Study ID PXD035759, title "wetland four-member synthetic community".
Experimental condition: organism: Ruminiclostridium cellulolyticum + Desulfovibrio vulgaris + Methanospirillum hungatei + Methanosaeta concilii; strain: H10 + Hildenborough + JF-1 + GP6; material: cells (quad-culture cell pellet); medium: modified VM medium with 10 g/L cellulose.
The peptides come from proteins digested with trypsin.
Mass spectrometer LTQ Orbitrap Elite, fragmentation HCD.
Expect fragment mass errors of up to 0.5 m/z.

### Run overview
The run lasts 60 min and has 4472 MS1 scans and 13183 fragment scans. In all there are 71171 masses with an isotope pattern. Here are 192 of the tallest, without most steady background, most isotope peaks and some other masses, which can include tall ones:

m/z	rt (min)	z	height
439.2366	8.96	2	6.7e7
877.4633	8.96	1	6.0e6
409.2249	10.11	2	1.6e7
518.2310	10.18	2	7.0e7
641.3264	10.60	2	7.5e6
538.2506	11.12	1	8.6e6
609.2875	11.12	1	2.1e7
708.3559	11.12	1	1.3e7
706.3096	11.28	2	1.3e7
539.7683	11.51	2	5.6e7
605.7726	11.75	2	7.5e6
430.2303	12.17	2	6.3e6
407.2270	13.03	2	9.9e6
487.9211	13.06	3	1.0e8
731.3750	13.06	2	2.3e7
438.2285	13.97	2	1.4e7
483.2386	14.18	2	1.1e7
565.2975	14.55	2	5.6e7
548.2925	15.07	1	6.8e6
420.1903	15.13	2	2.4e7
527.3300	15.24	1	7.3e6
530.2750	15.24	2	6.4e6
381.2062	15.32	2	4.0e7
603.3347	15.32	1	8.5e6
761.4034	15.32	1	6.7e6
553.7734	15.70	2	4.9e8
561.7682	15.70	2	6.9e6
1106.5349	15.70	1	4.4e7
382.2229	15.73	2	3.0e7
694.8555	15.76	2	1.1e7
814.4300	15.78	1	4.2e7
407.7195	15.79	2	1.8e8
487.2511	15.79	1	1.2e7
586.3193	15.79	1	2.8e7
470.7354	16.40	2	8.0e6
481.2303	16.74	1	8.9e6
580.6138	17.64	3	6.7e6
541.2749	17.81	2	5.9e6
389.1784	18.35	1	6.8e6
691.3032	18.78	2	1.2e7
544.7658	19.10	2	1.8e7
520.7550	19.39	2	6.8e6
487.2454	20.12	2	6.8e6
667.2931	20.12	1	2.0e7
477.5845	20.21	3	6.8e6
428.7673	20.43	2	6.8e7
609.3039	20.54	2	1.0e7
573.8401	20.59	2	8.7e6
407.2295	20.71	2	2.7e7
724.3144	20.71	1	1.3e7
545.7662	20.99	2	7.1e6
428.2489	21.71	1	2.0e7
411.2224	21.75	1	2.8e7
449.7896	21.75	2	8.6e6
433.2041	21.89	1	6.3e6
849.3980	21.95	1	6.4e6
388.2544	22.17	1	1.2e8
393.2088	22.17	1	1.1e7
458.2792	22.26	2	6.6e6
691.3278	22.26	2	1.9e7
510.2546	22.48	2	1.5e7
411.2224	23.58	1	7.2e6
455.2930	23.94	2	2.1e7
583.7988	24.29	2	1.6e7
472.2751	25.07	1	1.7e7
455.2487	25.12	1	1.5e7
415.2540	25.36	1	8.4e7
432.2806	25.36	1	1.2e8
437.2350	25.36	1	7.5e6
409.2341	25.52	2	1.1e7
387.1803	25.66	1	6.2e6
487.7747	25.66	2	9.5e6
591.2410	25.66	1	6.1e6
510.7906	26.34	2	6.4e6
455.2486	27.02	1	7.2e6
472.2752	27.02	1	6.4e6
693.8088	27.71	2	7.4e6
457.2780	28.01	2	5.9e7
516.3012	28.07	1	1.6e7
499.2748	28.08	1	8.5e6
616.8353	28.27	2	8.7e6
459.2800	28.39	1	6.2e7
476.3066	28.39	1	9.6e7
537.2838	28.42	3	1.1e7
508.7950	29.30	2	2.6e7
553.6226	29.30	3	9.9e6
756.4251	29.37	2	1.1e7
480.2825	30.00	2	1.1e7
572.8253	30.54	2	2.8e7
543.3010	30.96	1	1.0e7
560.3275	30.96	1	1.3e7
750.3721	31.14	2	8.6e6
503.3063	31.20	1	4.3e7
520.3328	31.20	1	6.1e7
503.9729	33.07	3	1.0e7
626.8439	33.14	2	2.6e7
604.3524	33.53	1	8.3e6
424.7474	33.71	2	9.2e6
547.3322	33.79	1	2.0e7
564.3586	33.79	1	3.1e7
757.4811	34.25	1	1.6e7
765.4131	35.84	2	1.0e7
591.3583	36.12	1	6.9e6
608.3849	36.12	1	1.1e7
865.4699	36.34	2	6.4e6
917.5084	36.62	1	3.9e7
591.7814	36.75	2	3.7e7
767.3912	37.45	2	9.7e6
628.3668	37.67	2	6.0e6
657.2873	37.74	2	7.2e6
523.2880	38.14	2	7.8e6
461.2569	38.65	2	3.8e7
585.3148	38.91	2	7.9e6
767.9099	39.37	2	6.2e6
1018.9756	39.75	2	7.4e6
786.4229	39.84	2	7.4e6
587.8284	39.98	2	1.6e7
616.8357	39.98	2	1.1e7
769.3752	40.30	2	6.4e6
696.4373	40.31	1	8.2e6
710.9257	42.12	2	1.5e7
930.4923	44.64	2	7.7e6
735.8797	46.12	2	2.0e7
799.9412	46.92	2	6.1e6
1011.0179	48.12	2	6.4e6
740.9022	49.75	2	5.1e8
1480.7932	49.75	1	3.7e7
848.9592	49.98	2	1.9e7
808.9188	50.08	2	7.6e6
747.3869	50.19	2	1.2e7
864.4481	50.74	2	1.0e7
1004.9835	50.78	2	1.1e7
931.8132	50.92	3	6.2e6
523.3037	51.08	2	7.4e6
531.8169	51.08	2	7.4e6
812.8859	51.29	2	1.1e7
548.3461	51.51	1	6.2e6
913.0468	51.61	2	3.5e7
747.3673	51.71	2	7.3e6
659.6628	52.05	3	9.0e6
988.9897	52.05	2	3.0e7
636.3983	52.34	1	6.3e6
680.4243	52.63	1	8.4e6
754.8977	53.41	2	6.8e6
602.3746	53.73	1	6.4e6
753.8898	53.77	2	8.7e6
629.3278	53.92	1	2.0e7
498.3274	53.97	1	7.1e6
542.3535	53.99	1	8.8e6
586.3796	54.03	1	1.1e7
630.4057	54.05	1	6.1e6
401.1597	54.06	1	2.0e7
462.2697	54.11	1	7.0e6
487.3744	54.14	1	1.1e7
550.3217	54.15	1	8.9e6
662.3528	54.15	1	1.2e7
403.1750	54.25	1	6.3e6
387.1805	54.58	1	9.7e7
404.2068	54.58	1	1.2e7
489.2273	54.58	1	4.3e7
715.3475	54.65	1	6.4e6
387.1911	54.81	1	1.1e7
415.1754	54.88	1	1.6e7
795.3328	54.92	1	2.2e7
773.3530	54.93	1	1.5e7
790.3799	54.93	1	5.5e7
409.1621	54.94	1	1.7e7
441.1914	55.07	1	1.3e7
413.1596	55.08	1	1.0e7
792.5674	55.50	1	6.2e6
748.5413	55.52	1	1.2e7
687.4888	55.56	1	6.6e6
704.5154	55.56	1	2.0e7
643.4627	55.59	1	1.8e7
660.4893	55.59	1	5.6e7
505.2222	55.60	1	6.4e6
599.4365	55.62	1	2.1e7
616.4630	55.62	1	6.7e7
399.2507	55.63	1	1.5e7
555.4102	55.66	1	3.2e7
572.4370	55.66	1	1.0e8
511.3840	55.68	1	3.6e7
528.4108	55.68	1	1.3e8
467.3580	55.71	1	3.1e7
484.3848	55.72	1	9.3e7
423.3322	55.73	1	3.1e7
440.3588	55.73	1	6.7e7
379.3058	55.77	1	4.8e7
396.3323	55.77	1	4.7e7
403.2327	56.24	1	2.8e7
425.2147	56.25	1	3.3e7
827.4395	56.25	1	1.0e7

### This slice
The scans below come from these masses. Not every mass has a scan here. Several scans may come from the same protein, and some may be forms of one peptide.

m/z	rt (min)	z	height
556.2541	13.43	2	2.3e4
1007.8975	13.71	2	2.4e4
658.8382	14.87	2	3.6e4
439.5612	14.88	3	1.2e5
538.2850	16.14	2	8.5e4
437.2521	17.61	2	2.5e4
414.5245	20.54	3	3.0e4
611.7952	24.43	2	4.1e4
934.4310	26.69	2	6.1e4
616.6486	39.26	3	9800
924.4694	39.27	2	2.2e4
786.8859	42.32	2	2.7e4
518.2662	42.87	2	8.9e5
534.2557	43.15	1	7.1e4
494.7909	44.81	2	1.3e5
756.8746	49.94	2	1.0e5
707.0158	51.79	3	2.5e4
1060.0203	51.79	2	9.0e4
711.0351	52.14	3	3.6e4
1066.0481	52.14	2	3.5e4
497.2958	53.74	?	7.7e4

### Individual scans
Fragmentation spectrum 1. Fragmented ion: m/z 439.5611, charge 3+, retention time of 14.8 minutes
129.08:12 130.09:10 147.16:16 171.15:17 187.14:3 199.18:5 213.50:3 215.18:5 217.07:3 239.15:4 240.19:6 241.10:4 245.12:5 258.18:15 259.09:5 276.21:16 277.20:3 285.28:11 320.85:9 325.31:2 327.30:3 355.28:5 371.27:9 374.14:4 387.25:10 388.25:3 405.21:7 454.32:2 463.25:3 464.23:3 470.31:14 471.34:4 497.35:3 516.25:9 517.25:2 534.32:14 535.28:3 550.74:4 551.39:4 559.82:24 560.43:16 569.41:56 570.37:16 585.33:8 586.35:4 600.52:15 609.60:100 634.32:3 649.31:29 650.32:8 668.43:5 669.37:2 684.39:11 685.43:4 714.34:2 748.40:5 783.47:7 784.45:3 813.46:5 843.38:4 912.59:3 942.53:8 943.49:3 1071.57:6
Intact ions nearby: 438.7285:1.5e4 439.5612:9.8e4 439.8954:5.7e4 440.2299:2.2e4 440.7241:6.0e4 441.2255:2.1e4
Candidate: VVRVDVDEEEK
Confidence in the match: 0.99
Identified fragments: 129.08: y1-H2O, 147.16: y1, 171.15: a2, 199.18: b2, 258.18: y2-H2O, 276.21: y2, 285.28: b5^2, 325.31: y5^2, 327.30: a3, 355.28: b3, 387.25: y3-H2O, 405.21: y3, 454.32: b4, 516.25: y4-H2O, 534.32: y4, 535.28: y4 isotope, 559.82: y9^2, 569.41: b5, 570.37: b5 isotope, 600.52: y10-H2O^2, 609.60: y10^2, 649.31: y5, 650.32: y5 isotope, 668.43: b6, 669.37: b6 isotope, 748.40: y6, 783.47: b7, 784.45: b7 isotope, 912.59: b8

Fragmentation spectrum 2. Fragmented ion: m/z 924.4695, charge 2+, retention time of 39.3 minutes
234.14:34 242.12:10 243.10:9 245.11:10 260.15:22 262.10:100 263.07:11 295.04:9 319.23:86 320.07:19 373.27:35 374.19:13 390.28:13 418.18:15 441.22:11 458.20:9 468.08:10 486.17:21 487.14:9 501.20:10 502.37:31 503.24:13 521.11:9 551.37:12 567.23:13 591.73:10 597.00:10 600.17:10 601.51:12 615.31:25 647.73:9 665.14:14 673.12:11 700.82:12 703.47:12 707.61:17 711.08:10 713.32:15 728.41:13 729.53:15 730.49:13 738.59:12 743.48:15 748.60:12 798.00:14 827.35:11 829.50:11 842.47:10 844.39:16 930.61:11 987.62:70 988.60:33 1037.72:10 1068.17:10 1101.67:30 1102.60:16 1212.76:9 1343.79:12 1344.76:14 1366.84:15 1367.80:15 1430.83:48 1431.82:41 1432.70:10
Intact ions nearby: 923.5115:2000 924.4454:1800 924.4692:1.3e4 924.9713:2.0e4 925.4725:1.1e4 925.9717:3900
Candidate: NFGVSNQNPM[+15.9949]QIELLK
Confidence in the match: 0.99
Identified fragments: 234.14: a2, 242.12: y2-H2O, 245.11: b2-NH3, 260.15: y2, 262.10: b2, 319.23: b3, 373.27: y3, 374.19: y3 isotope, 390.28: a4, 418.18: b4, 502.37: y4, 503.24: y4 isotope, 551.37: y9^2, 615.31: y5 or y10^2, 743.48: y6, 844.39: b8-NH3, 987.62: y8, 988.60: y8 isotope, 1101.67: y9, 1102.60: y9 isotope, 1343.79: y11, 1430.83: y12, 1431.82: y12 isotope

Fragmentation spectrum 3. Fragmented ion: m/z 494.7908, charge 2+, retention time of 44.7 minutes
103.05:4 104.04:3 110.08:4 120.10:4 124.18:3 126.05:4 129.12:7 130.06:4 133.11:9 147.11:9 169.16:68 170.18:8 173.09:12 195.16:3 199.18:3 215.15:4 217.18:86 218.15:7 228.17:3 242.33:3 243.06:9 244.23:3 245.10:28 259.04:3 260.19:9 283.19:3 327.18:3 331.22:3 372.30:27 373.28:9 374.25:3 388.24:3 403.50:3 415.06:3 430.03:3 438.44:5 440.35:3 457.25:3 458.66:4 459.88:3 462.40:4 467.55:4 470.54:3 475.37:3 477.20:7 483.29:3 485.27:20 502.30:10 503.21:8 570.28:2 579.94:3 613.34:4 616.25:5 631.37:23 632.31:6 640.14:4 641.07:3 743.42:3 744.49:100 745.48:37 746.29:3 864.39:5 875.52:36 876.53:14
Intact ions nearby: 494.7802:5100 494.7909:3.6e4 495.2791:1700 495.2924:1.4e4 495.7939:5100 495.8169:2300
Candidate: LMIEEILK
Confidence in the match: 0.99
Identified fragments: 129.12: y1-H2O, 147.11: y1, 217.18: a2, 245.10: b2, 260.19: y2, 373.28: y3, 374.25: y3 isotope, 485.27: y4-NH3, 502.30: y4, 613.34: y5-H2O, 616.25: b5, 631.37: y5, 632.31: y5 isotope, 744.49: y6, 745.48: y6 isotope, 875.52: y7, 876.53: y7 isotope

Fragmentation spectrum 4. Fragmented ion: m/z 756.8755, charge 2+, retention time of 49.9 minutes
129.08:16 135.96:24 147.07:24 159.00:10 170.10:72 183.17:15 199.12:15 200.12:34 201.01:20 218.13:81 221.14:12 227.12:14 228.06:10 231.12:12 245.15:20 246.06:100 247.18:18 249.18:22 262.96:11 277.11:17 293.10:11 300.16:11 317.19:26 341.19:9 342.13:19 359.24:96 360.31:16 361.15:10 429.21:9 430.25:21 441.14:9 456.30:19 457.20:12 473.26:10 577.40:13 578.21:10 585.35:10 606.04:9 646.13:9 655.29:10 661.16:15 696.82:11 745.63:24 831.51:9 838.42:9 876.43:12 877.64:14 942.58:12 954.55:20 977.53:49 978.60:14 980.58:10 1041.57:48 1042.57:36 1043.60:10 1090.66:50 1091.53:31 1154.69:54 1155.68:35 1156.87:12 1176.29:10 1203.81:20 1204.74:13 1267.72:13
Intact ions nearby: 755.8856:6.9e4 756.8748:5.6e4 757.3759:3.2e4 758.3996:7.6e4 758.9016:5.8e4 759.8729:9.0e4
Candidate: NMIISDM[+15.9949]DFLGIK
Confidence in the match: 0.99
Identified fragments: 129.08: y1-H2O, 147.07: y1, 218.13: a2, 246.06: b2, 300.16: y3-NH3, 317.19: y3, 341.19: b3-H2O, 342.13: b3-NH3, 359.24: b3, 360.31: b3 isotope, 430.25: y4, 577.40: y5, 954.55: y8, 1041.57: y9, 1042.57: y9 isotope, 1154.69: y10, 1155.68: y10 isotope, 1267.72: y11

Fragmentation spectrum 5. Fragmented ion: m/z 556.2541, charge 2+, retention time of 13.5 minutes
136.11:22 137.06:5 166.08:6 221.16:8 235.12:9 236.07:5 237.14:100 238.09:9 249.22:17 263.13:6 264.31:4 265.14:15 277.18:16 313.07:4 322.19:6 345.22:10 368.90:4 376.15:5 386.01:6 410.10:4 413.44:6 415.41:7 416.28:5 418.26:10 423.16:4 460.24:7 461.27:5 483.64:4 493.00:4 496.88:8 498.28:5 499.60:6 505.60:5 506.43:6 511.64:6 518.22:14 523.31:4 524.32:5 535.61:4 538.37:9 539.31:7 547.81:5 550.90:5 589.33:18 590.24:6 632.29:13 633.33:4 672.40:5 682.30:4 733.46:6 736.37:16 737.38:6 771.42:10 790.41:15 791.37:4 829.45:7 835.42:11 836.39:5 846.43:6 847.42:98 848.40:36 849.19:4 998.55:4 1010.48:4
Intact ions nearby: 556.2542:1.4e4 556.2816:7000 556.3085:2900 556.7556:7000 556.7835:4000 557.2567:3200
Candidate: TYGGTGDDIGR
Confidence in the match: 0.99
Identified fragments: 136.11: immonium Y, 237.14: a2, 265.14: b2, 322.19: b3, 345.22: y3, 460.24: y4, 496.88: y10-H2O^2, 632.29: y6, 633.33: y6 isotope, 733.46: y7, 790.41: y8, 791.37: y8 isotope, 829.45: y9-H2O, 847.42: y9, 848.40: y9 isotope, 1010.48: y10

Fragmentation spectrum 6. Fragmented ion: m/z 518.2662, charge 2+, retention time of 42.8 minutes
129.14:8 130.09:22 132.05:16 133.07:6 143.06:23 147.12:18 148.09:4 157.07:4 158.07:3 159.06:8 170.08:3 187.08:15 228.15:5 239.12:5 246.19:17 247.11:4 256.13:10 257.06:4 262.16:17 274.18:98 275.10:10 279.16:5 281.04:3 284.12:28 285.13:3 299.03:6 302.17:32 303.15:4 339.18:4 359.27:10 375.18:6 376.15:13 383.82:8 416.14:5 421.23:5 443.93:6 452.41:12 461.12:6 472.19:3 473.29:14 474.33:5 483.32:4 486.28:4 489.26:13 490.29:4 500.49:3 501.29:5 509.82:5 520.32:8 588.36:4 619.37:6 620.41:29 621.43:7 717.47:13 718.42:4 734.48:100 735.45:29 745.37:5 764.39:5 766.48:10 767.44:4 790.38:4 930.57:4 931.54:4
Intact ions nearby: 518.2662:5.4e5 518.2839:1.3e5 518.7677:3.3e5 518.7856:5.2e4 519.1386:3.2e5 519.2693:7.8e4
Candidate: DWNFNIVK
Confidence in the match: 0.99
Identified fragments: 129.14: y1-H2O, 130.09: y1-NH3, 147.12: y1, 159.06: immonium W, 228.15: y2-H2O, 246.19: y2, 274.18: a2, 284.12: b2-H2O, 302.17: b2, 359.27: y3, 416.14: b3, 473.29: y4, 474.33: y4 isotope, 620.41: y5, 621.43: y5 isotope, 717.47: y6-NH3, 718.42: y6-NH3 isotope, 734.48: y6, 735.45: y6 isotope, 790.38: b6

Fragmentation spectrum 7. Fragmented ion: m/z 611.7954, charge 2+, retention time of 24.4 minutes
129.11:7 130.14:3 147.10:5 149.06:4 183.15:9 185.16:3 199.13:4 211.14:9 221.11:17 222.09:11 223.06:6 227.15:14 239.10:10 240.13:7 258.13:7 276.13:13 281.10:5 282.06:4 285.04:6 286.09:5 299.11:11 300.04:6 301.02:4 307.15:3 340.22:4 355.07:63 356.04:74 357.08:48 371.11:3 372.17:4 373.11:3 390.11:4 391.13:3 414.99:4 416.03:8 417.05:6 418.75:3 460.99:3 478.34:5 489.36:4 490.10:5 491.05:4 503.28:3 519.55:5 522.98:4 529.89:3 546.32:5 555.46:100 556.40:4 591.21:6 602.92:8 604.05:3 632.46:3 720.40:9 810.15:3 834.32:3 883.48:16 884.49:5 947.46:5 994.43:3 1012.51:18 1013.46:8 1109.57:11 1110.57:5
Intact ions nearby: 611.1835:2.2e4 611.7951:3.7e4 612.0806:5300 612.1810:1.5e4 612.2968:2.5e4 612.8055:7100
Candidate: LPEYELSDEK
Confidence in the match: 0.99
Identified fragments: 129.11: y1-H2O, 147.10: y1, 183.15: a2, 211.14: b2, 258.13: y2-H2O, 276.13: y2, 340.22: b3, 478.34: y4, 503.28: b4, 555.46: y9^2, 602.92: p-H2O^2, 632.46: b5, 720.40: y6, 883.48: y7, 884.49: y7 isotope, 947.46: b8, 994.43: y8-H2O, 1012.51: y8, 1013.46: y8 isotope, 1109.57: y9, 1110.57: y9 isotope

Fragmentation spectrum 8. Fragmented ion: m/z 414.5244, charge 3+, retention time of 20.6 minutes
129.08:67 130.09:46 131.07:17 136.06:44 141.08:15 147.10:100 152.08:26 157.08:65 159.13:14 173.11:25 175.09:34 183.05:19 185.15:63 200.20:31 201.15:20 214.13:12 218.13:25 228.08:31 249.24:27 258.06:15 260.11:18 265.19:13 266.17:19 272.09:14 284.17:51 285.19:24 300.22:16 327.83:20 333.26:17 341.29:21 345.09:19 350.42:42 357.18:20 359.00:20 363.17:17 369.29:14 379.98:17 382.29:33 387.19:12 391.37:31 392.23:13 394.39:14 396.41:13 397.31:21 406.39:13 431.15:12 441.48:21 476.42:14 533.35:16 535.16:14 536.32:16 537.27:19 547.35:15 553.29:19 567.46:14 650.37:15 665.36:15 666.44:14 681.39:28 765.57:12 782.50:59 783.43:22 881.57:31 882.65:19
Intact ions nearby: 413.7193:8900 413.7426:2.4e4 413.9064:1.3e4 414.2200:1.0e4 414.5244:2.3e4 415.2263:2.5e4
Candidate: none found

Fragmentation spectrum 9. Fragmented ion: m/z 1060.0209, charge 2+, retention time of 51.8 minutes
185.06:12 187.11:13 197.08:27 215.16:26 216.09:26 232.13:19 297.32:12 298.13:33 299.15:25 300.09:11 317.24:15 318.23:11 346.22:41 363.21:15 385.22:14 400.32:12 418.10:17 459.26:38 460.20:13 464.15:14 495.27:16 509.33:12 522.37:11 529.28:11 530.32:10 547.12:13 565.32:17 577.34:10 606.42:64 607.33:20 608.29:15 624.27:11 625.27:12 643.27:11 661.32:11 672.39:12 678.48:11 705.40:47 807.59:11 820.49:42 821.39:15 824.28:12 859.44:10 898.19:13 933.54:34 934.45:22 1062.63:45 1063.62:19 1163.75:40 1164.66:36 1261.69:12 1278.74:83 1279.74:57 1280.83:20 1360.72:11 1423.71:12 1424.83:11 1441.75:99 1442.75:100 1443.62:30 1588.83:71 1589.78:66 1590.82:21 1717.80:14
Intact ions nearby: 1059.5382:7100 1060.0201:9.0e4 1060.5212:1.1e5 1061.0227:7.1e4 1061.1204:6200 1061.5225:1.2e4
Candidate: ITTSQFYDTELDVFLNGR
Confidence in the match: 0.99
Identified fragments: 187.11: a2, 197.08: b2-H2O, 215.16: b2, 232.13: y2, 298.13: b3-H2O, 346.22: y3, 385.22: b4-H2O, 459.26: y4, 460.20: y4 isotope, 606.42: y5, 607.33: y5 isotope, 661.32: b6-NH3, 678.48: b6, 705.40: y6, 820.49: y7, 821.39: y7 isotope, 933.54: y8, 934.45: y8 isotope, 1062.63: y9, 1063.62: y9 isotope, 1163.75: y10, 1164.66: y10 isotope, 1261.69: y11-NH3, 1278.74: y11, 1279.74: y11 isotope, 1423.71: y12-H2O, 1424.83: y12-H2O isotope, 1441.75: y12, 1442.75: y12 isotope, 1588.83: y13, 1589.78: y13 isotope

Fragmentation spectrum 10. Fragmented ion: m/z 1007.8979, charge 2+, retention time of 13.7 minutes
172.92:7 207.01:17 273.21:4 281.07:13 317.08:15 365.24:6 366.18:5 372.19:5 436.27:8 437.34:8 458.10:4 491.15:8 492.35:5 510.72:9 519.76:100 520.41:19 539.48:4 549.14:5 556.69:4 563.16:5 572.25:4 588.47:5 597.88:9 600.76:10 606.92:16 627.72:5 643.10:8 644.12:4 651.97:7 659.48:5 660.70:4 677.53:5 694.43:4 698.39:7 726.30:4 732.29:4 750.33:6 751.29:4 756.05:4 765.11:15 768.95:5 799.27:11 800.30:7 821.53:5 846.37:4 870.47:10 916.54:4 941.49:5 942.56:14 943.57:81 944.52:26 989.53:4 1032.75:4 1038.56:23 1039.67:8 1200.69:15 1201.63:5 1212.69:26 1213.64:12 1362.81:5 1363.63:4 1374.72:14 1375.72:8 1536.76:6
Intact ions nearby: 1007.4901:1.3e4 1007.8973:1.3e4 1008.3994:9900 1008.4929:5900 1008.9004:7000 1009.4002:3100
Candidate: no peptide assigned

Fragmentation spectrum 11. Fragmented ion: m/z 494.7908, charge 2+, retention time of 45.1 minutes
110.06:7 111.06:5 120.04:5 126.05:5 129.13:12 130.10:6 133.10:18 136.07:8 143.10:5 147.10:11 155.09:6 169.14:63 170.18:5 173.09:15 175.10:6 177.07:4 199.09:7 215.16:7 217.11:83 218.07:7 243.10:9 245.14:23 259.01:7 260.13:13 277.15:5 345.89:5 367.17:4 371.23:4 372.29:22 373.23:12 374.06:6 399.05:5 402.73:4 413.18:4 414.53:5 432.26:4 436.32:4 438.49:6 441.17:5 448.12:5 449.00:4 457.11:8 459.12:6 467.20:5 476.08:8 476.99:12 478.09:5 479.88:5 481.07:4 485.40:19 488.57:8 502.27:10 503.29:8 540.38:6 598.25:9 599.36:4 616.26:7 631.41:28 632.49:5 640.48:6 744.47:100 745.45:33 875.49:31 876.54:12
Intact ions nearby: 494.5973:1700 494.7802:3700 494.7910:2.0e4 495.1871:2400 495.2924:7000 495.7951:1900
The same precursor as scan 3 and at about the same time. Shared peaks include scan 3's b5, y1, y2, y3, y4, y5, y6 and y7.
Candidate: LMIEEILK
Confidence in the match: 0.99
Identified fragments: 129.13: y1-H2O, 147.10: y1, 217.11: a2, 245.14: b2, 260.13: y2, 373.23: y3, 502.27: y4, 598.25: b5-H2O, 599.36: b5-H2O isotope, 616.26: b5, 631.41: y5, 632.49: y5 isotope, 744.47: y6, 745.45: y6 isotope, 875.49: y7, 876.54: y7 isotope

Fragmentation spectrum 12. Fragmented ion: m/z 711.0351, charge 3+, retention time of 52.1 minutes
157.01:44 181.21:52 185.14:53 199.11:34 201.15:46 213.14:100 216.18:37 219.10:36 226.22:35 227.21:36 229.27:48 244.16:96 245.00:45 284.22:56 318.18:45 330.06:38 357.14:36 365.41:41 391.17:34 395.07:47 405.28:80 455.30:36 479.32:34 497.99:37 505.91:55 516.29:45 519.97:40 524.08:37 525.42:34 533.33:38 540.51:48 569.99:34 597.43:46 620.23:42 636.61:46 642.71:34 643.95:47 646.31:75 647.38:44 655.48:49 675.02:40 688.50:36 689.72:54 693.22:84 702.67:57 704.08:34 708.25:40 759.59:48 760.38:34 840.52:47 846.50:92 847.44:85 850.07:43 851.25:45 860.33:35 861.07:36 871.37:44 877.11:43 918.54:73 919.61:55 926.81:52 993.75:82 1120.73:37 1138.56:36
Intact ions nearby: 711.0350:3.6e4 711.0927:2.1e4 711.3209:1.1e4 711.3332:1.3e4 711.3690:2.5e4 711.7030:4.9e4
Candidate: ALVEPEEVAEAFSILQSNGK
Confidence in the match: 0.99
Identified fragments: 185.14: b2, 284.22: b3, 318.18: y3, 405.28: y4, 533.33: y5, 569.99: b11^2, 597.43: y11^2, 646.31: y6, 759.59: y7, 846.50: y8, 1138.56: b11

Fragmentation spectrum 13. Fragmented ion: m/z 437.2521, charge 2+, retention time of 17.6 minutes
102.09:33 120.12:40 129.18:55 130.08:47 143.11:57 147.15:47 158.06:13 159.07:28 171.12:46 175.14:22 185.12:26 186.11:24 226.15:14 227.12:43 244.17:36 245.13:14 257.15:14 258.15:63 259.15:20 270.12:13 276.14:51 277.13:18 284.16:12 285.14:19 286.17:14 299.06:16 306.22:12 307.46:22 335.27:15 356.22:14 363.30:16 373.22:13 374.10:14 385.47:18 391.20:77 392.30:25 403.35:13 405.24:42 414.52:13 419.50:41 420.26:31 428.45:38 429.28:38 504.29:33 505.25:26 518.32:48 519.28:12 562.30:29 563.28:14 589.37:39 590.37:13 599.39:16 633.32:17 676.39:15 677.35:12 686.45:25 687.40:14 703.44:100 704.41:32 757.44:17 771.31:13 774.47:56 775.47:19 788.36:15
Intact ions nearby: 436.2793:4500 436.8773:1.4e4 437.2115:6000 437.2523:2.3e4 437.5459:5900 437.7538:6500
Candidate: VANALVMR
Confidence in the match: 0.99
Identified fragments: 143.11: a2, 171.12: b2, 175.14: y1, 257.15: a3, 285.14: b3, 306.22: y2, 356.22: b4, 405.24: y3, 428.45: p-H2O^2, 518.32: y4, 519.28: y4 isotope, 589.37: y5, 590.37: y5 isotope, 703.44: y6, 704.41: y6 isotope, 757.44: y7-NH3, 774.47: y7, 775.47: y7 isotope

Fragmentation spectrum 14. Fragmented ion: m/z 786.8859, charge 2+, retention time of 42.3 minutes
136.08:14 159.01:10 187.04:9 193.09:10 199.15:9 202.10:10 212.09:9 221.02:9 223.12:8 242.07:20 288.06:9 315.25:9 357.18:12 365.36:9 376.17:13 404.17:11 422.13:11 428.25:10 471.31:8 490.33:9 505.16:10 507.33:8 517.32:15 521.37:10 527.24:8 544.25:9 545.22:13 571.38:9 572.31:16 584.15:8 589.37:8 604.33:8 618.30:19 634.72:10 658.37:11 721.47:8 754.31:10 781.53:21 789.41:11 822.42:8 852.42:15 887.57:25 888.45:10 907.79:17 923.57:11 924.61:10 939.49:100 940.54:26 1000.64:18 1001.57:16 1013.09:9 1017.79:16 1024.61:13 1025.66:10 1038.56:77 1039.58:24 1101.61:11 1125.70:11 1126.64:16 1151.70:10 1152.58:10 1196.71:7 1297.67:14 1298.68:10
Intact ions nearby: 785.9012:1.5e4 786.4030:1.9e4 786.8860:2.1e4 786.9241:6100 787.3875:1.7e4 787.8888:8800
Candidate: GYNSLVSAYIESNR
Confidence in the match: 0.99
Identified fragments: 136.08: immonium Y, 193.09: a2, 221.02: b2, 376.17: y3, 404.17: b4-H2O, 422.13: b4, 505.16: y4, 507.33: a5, 517.32: b5-H2O, 618.30: y5, 721.47: b7, 781.53: y6, 852.42: y7, 939.49: y8, 940.54: y8 isotope, 1038.56: y9, 1039.58: y9 isotope, 1151.70: y10

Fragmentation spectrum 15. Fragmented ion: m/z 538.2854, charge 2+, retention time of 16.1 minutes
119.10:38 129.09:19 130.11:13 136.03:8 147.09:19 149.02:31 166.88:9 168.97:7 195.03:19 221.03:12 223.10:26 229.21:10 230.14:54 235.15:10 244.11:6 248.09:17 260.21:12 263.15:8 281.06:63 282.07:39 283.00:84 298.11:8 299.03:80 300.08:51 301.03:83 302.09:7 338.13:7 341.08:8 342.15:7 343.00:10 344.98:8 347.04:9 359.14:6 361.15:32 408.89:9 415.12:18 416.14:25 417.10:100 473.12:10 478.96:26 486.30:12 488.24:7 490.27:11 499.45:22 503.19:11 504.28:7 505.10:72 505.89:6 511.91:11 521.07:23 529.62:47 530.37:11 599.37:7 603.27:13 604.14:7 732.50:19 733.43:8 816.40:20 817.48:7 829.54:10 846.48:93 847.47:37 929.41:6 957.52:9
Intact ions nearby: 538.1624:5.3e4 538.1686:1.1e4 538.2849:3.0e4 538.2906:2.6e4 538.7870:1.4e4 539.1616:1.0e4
Candidate: TQNELEITK
Confidence in the match: 0.99
Identified fragments: 129.09: y1-H2O, 147.09: y1, 230.14: b2, 248.09: y2, 361.15: y3, 473.12: b4, 478.96: y8-H2O^2, 488.24: y8^2, 490.27: y4, 529.62: p-H2O^2, 603.27: y5, 604.14: y5 isotope, 732.50: y6, 733.43: y6 isotope, 846.48: y7, 847.47: y7 isotope, 929.41: b8, 957.52: y8-NH3

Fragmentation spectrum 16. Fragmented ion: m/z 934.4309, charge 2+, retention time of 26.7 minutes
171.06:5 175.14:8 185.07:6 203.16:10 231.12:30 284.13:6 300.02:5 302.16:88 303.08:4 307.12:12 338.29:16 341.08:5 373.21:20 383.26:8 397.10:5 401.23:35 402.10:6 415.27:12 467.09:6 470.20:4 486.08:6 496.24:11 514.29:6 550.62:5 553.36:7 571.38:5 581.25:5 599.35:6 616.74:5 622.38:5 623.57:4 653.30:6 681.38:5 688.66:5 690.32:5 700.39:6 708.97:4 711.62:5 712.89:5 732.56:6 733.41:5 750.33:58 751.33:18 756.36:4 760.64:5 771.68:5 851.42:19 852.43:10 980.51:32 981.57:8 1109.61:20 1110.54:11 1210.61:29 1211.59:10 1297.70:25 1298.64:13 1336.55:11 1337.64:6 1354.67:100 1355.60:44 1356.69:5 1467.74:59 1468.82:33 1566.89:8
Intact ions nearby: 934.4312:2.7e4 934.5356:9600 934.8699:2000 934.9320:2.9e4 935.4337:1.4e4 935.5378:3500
Candidate: TEAVLGSTEQ[+0.9840]TPGEEYR
Confidence in the match: 0.98
Identified fragments: 175.14: y1, 203.16: a2, 231.12: b2, 284.13: b3-H2O, 302.16: b3, 338.29: y2, 373.21: a4, 383.26: b4-H2O, 401.23: b4, 402.10: b4 isotope, 496.24: b5-H2O, 514.29: b5, 553.36: b6-H2O, 571.38: b6, 653.30: y5, 750.33: y6, 751.33: y6 isotope, 851.42: y7, 852.43: y7 isotope, 980.51: y8, 981.57: y8 isotope, 1109.61: y9, 1110.54: y9 isotope, 1210.61: y10, 1211.59: y10 isotope, 1297.70: y11, 1298.64: y11 isotope, 1336.55: y12-H2O, 1354.67: y12, 1355.60: y12 isotope, 1467.74: y13, 1468.82: y13 isotope, 1566.89: y14

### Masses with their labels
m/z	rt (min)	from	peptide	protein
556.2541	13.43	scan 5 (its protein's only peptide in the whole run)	TYGGTGDDIGR	Uncharacterized protein (F4BXM2) (rests on one peptide)
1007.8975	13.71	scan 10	not assigned	-
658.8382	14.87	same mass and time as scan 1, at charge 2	VVRVDVDEEEK	nusA
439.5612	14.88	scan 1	VVRVDVDEEEK	nusA
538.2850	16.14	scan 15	TQNELEITK	Aminotransferase class IV (B8I309)
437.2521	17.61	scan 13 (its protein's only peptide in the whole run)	VANALVMR	Reductase, iron-sulfur binding subunit, putative (Q72CJ4) (rests on one peptide)
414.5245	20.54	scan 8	not assigned	-
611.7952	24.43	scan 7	LPEYELSDEK	tRNA synthetase class I (M) (B8I512)
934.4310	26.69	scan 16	TEAVLGSTEQ[+0.9840]TPGEEYR	nusA
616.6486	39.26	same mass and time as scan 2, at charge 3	NFGVSNQNPM[+15.9949]QIELLK	Aldo/keto reductase (B8I0V4)
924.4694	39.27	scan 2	NFGVSNQNPM[+15.9949]QIELLK	Aldo/keto reductase (B8I0V4)
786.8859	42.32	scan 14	GYNSLVSAYIESNR	Aminotransferase class IV (B8I309)
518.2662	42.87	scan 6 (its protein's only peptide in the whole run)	DWNFNIVK	Beta-lactamase domain protein (B8I5P1) (rests on one peptide)
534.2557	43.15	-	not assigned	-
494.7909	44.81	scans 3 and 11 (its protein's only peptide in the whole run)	LMIEEILK	UDP-glucose 4-epimerase (B8I5T5) (rests on one peptide)
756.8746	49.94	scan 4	NMIISDM[+15.9949]DFLGIK	ackA
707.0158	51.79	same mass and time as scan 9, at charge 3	ITTSQFYDTELDVFLNGR	tRNA synthetase class I (M) (B8I512)
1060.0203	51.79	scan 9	ITTSQFYDTELDVFLNGR	tRNA synthetase class I (M) (B8I512)
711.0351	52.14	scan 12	ALVEPEEVAEAFSILQSNGK	Aldo/keto reductase (B8I0V4)
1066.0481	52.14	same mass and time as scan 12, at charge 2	ALVEPEEVAEAFSILQSNGK	Aldo/keto reductase (B8I0V4)
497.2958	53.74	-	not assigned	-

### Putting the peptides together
- Scans 1 and 16: 2 peptides of Transcription termination/antitermination protein NusA (nusA, B8I6E4). These scans cover residues 157-173 and 292-302 of its 382 residues.
- Scans 2 and 12: 2 peptides of Aldo/keto reductase (Ccel_3220, B8I0V4). These scans cover residues 121-140 and 143-158 of its 305 residues.
- Scans 7 and 9: 2 peptides of tRNA synthetase class I (M) (Ccel_0205, B8I512). These scans cover residues 156-173 and 283-292 of its 678 residues.
- Scans 14 and 15: 2 peptides of Aminotransferase class IV (Ccel_1802, B8I309). These scans cover residues 62-70 and 263-276 of its 279 residues.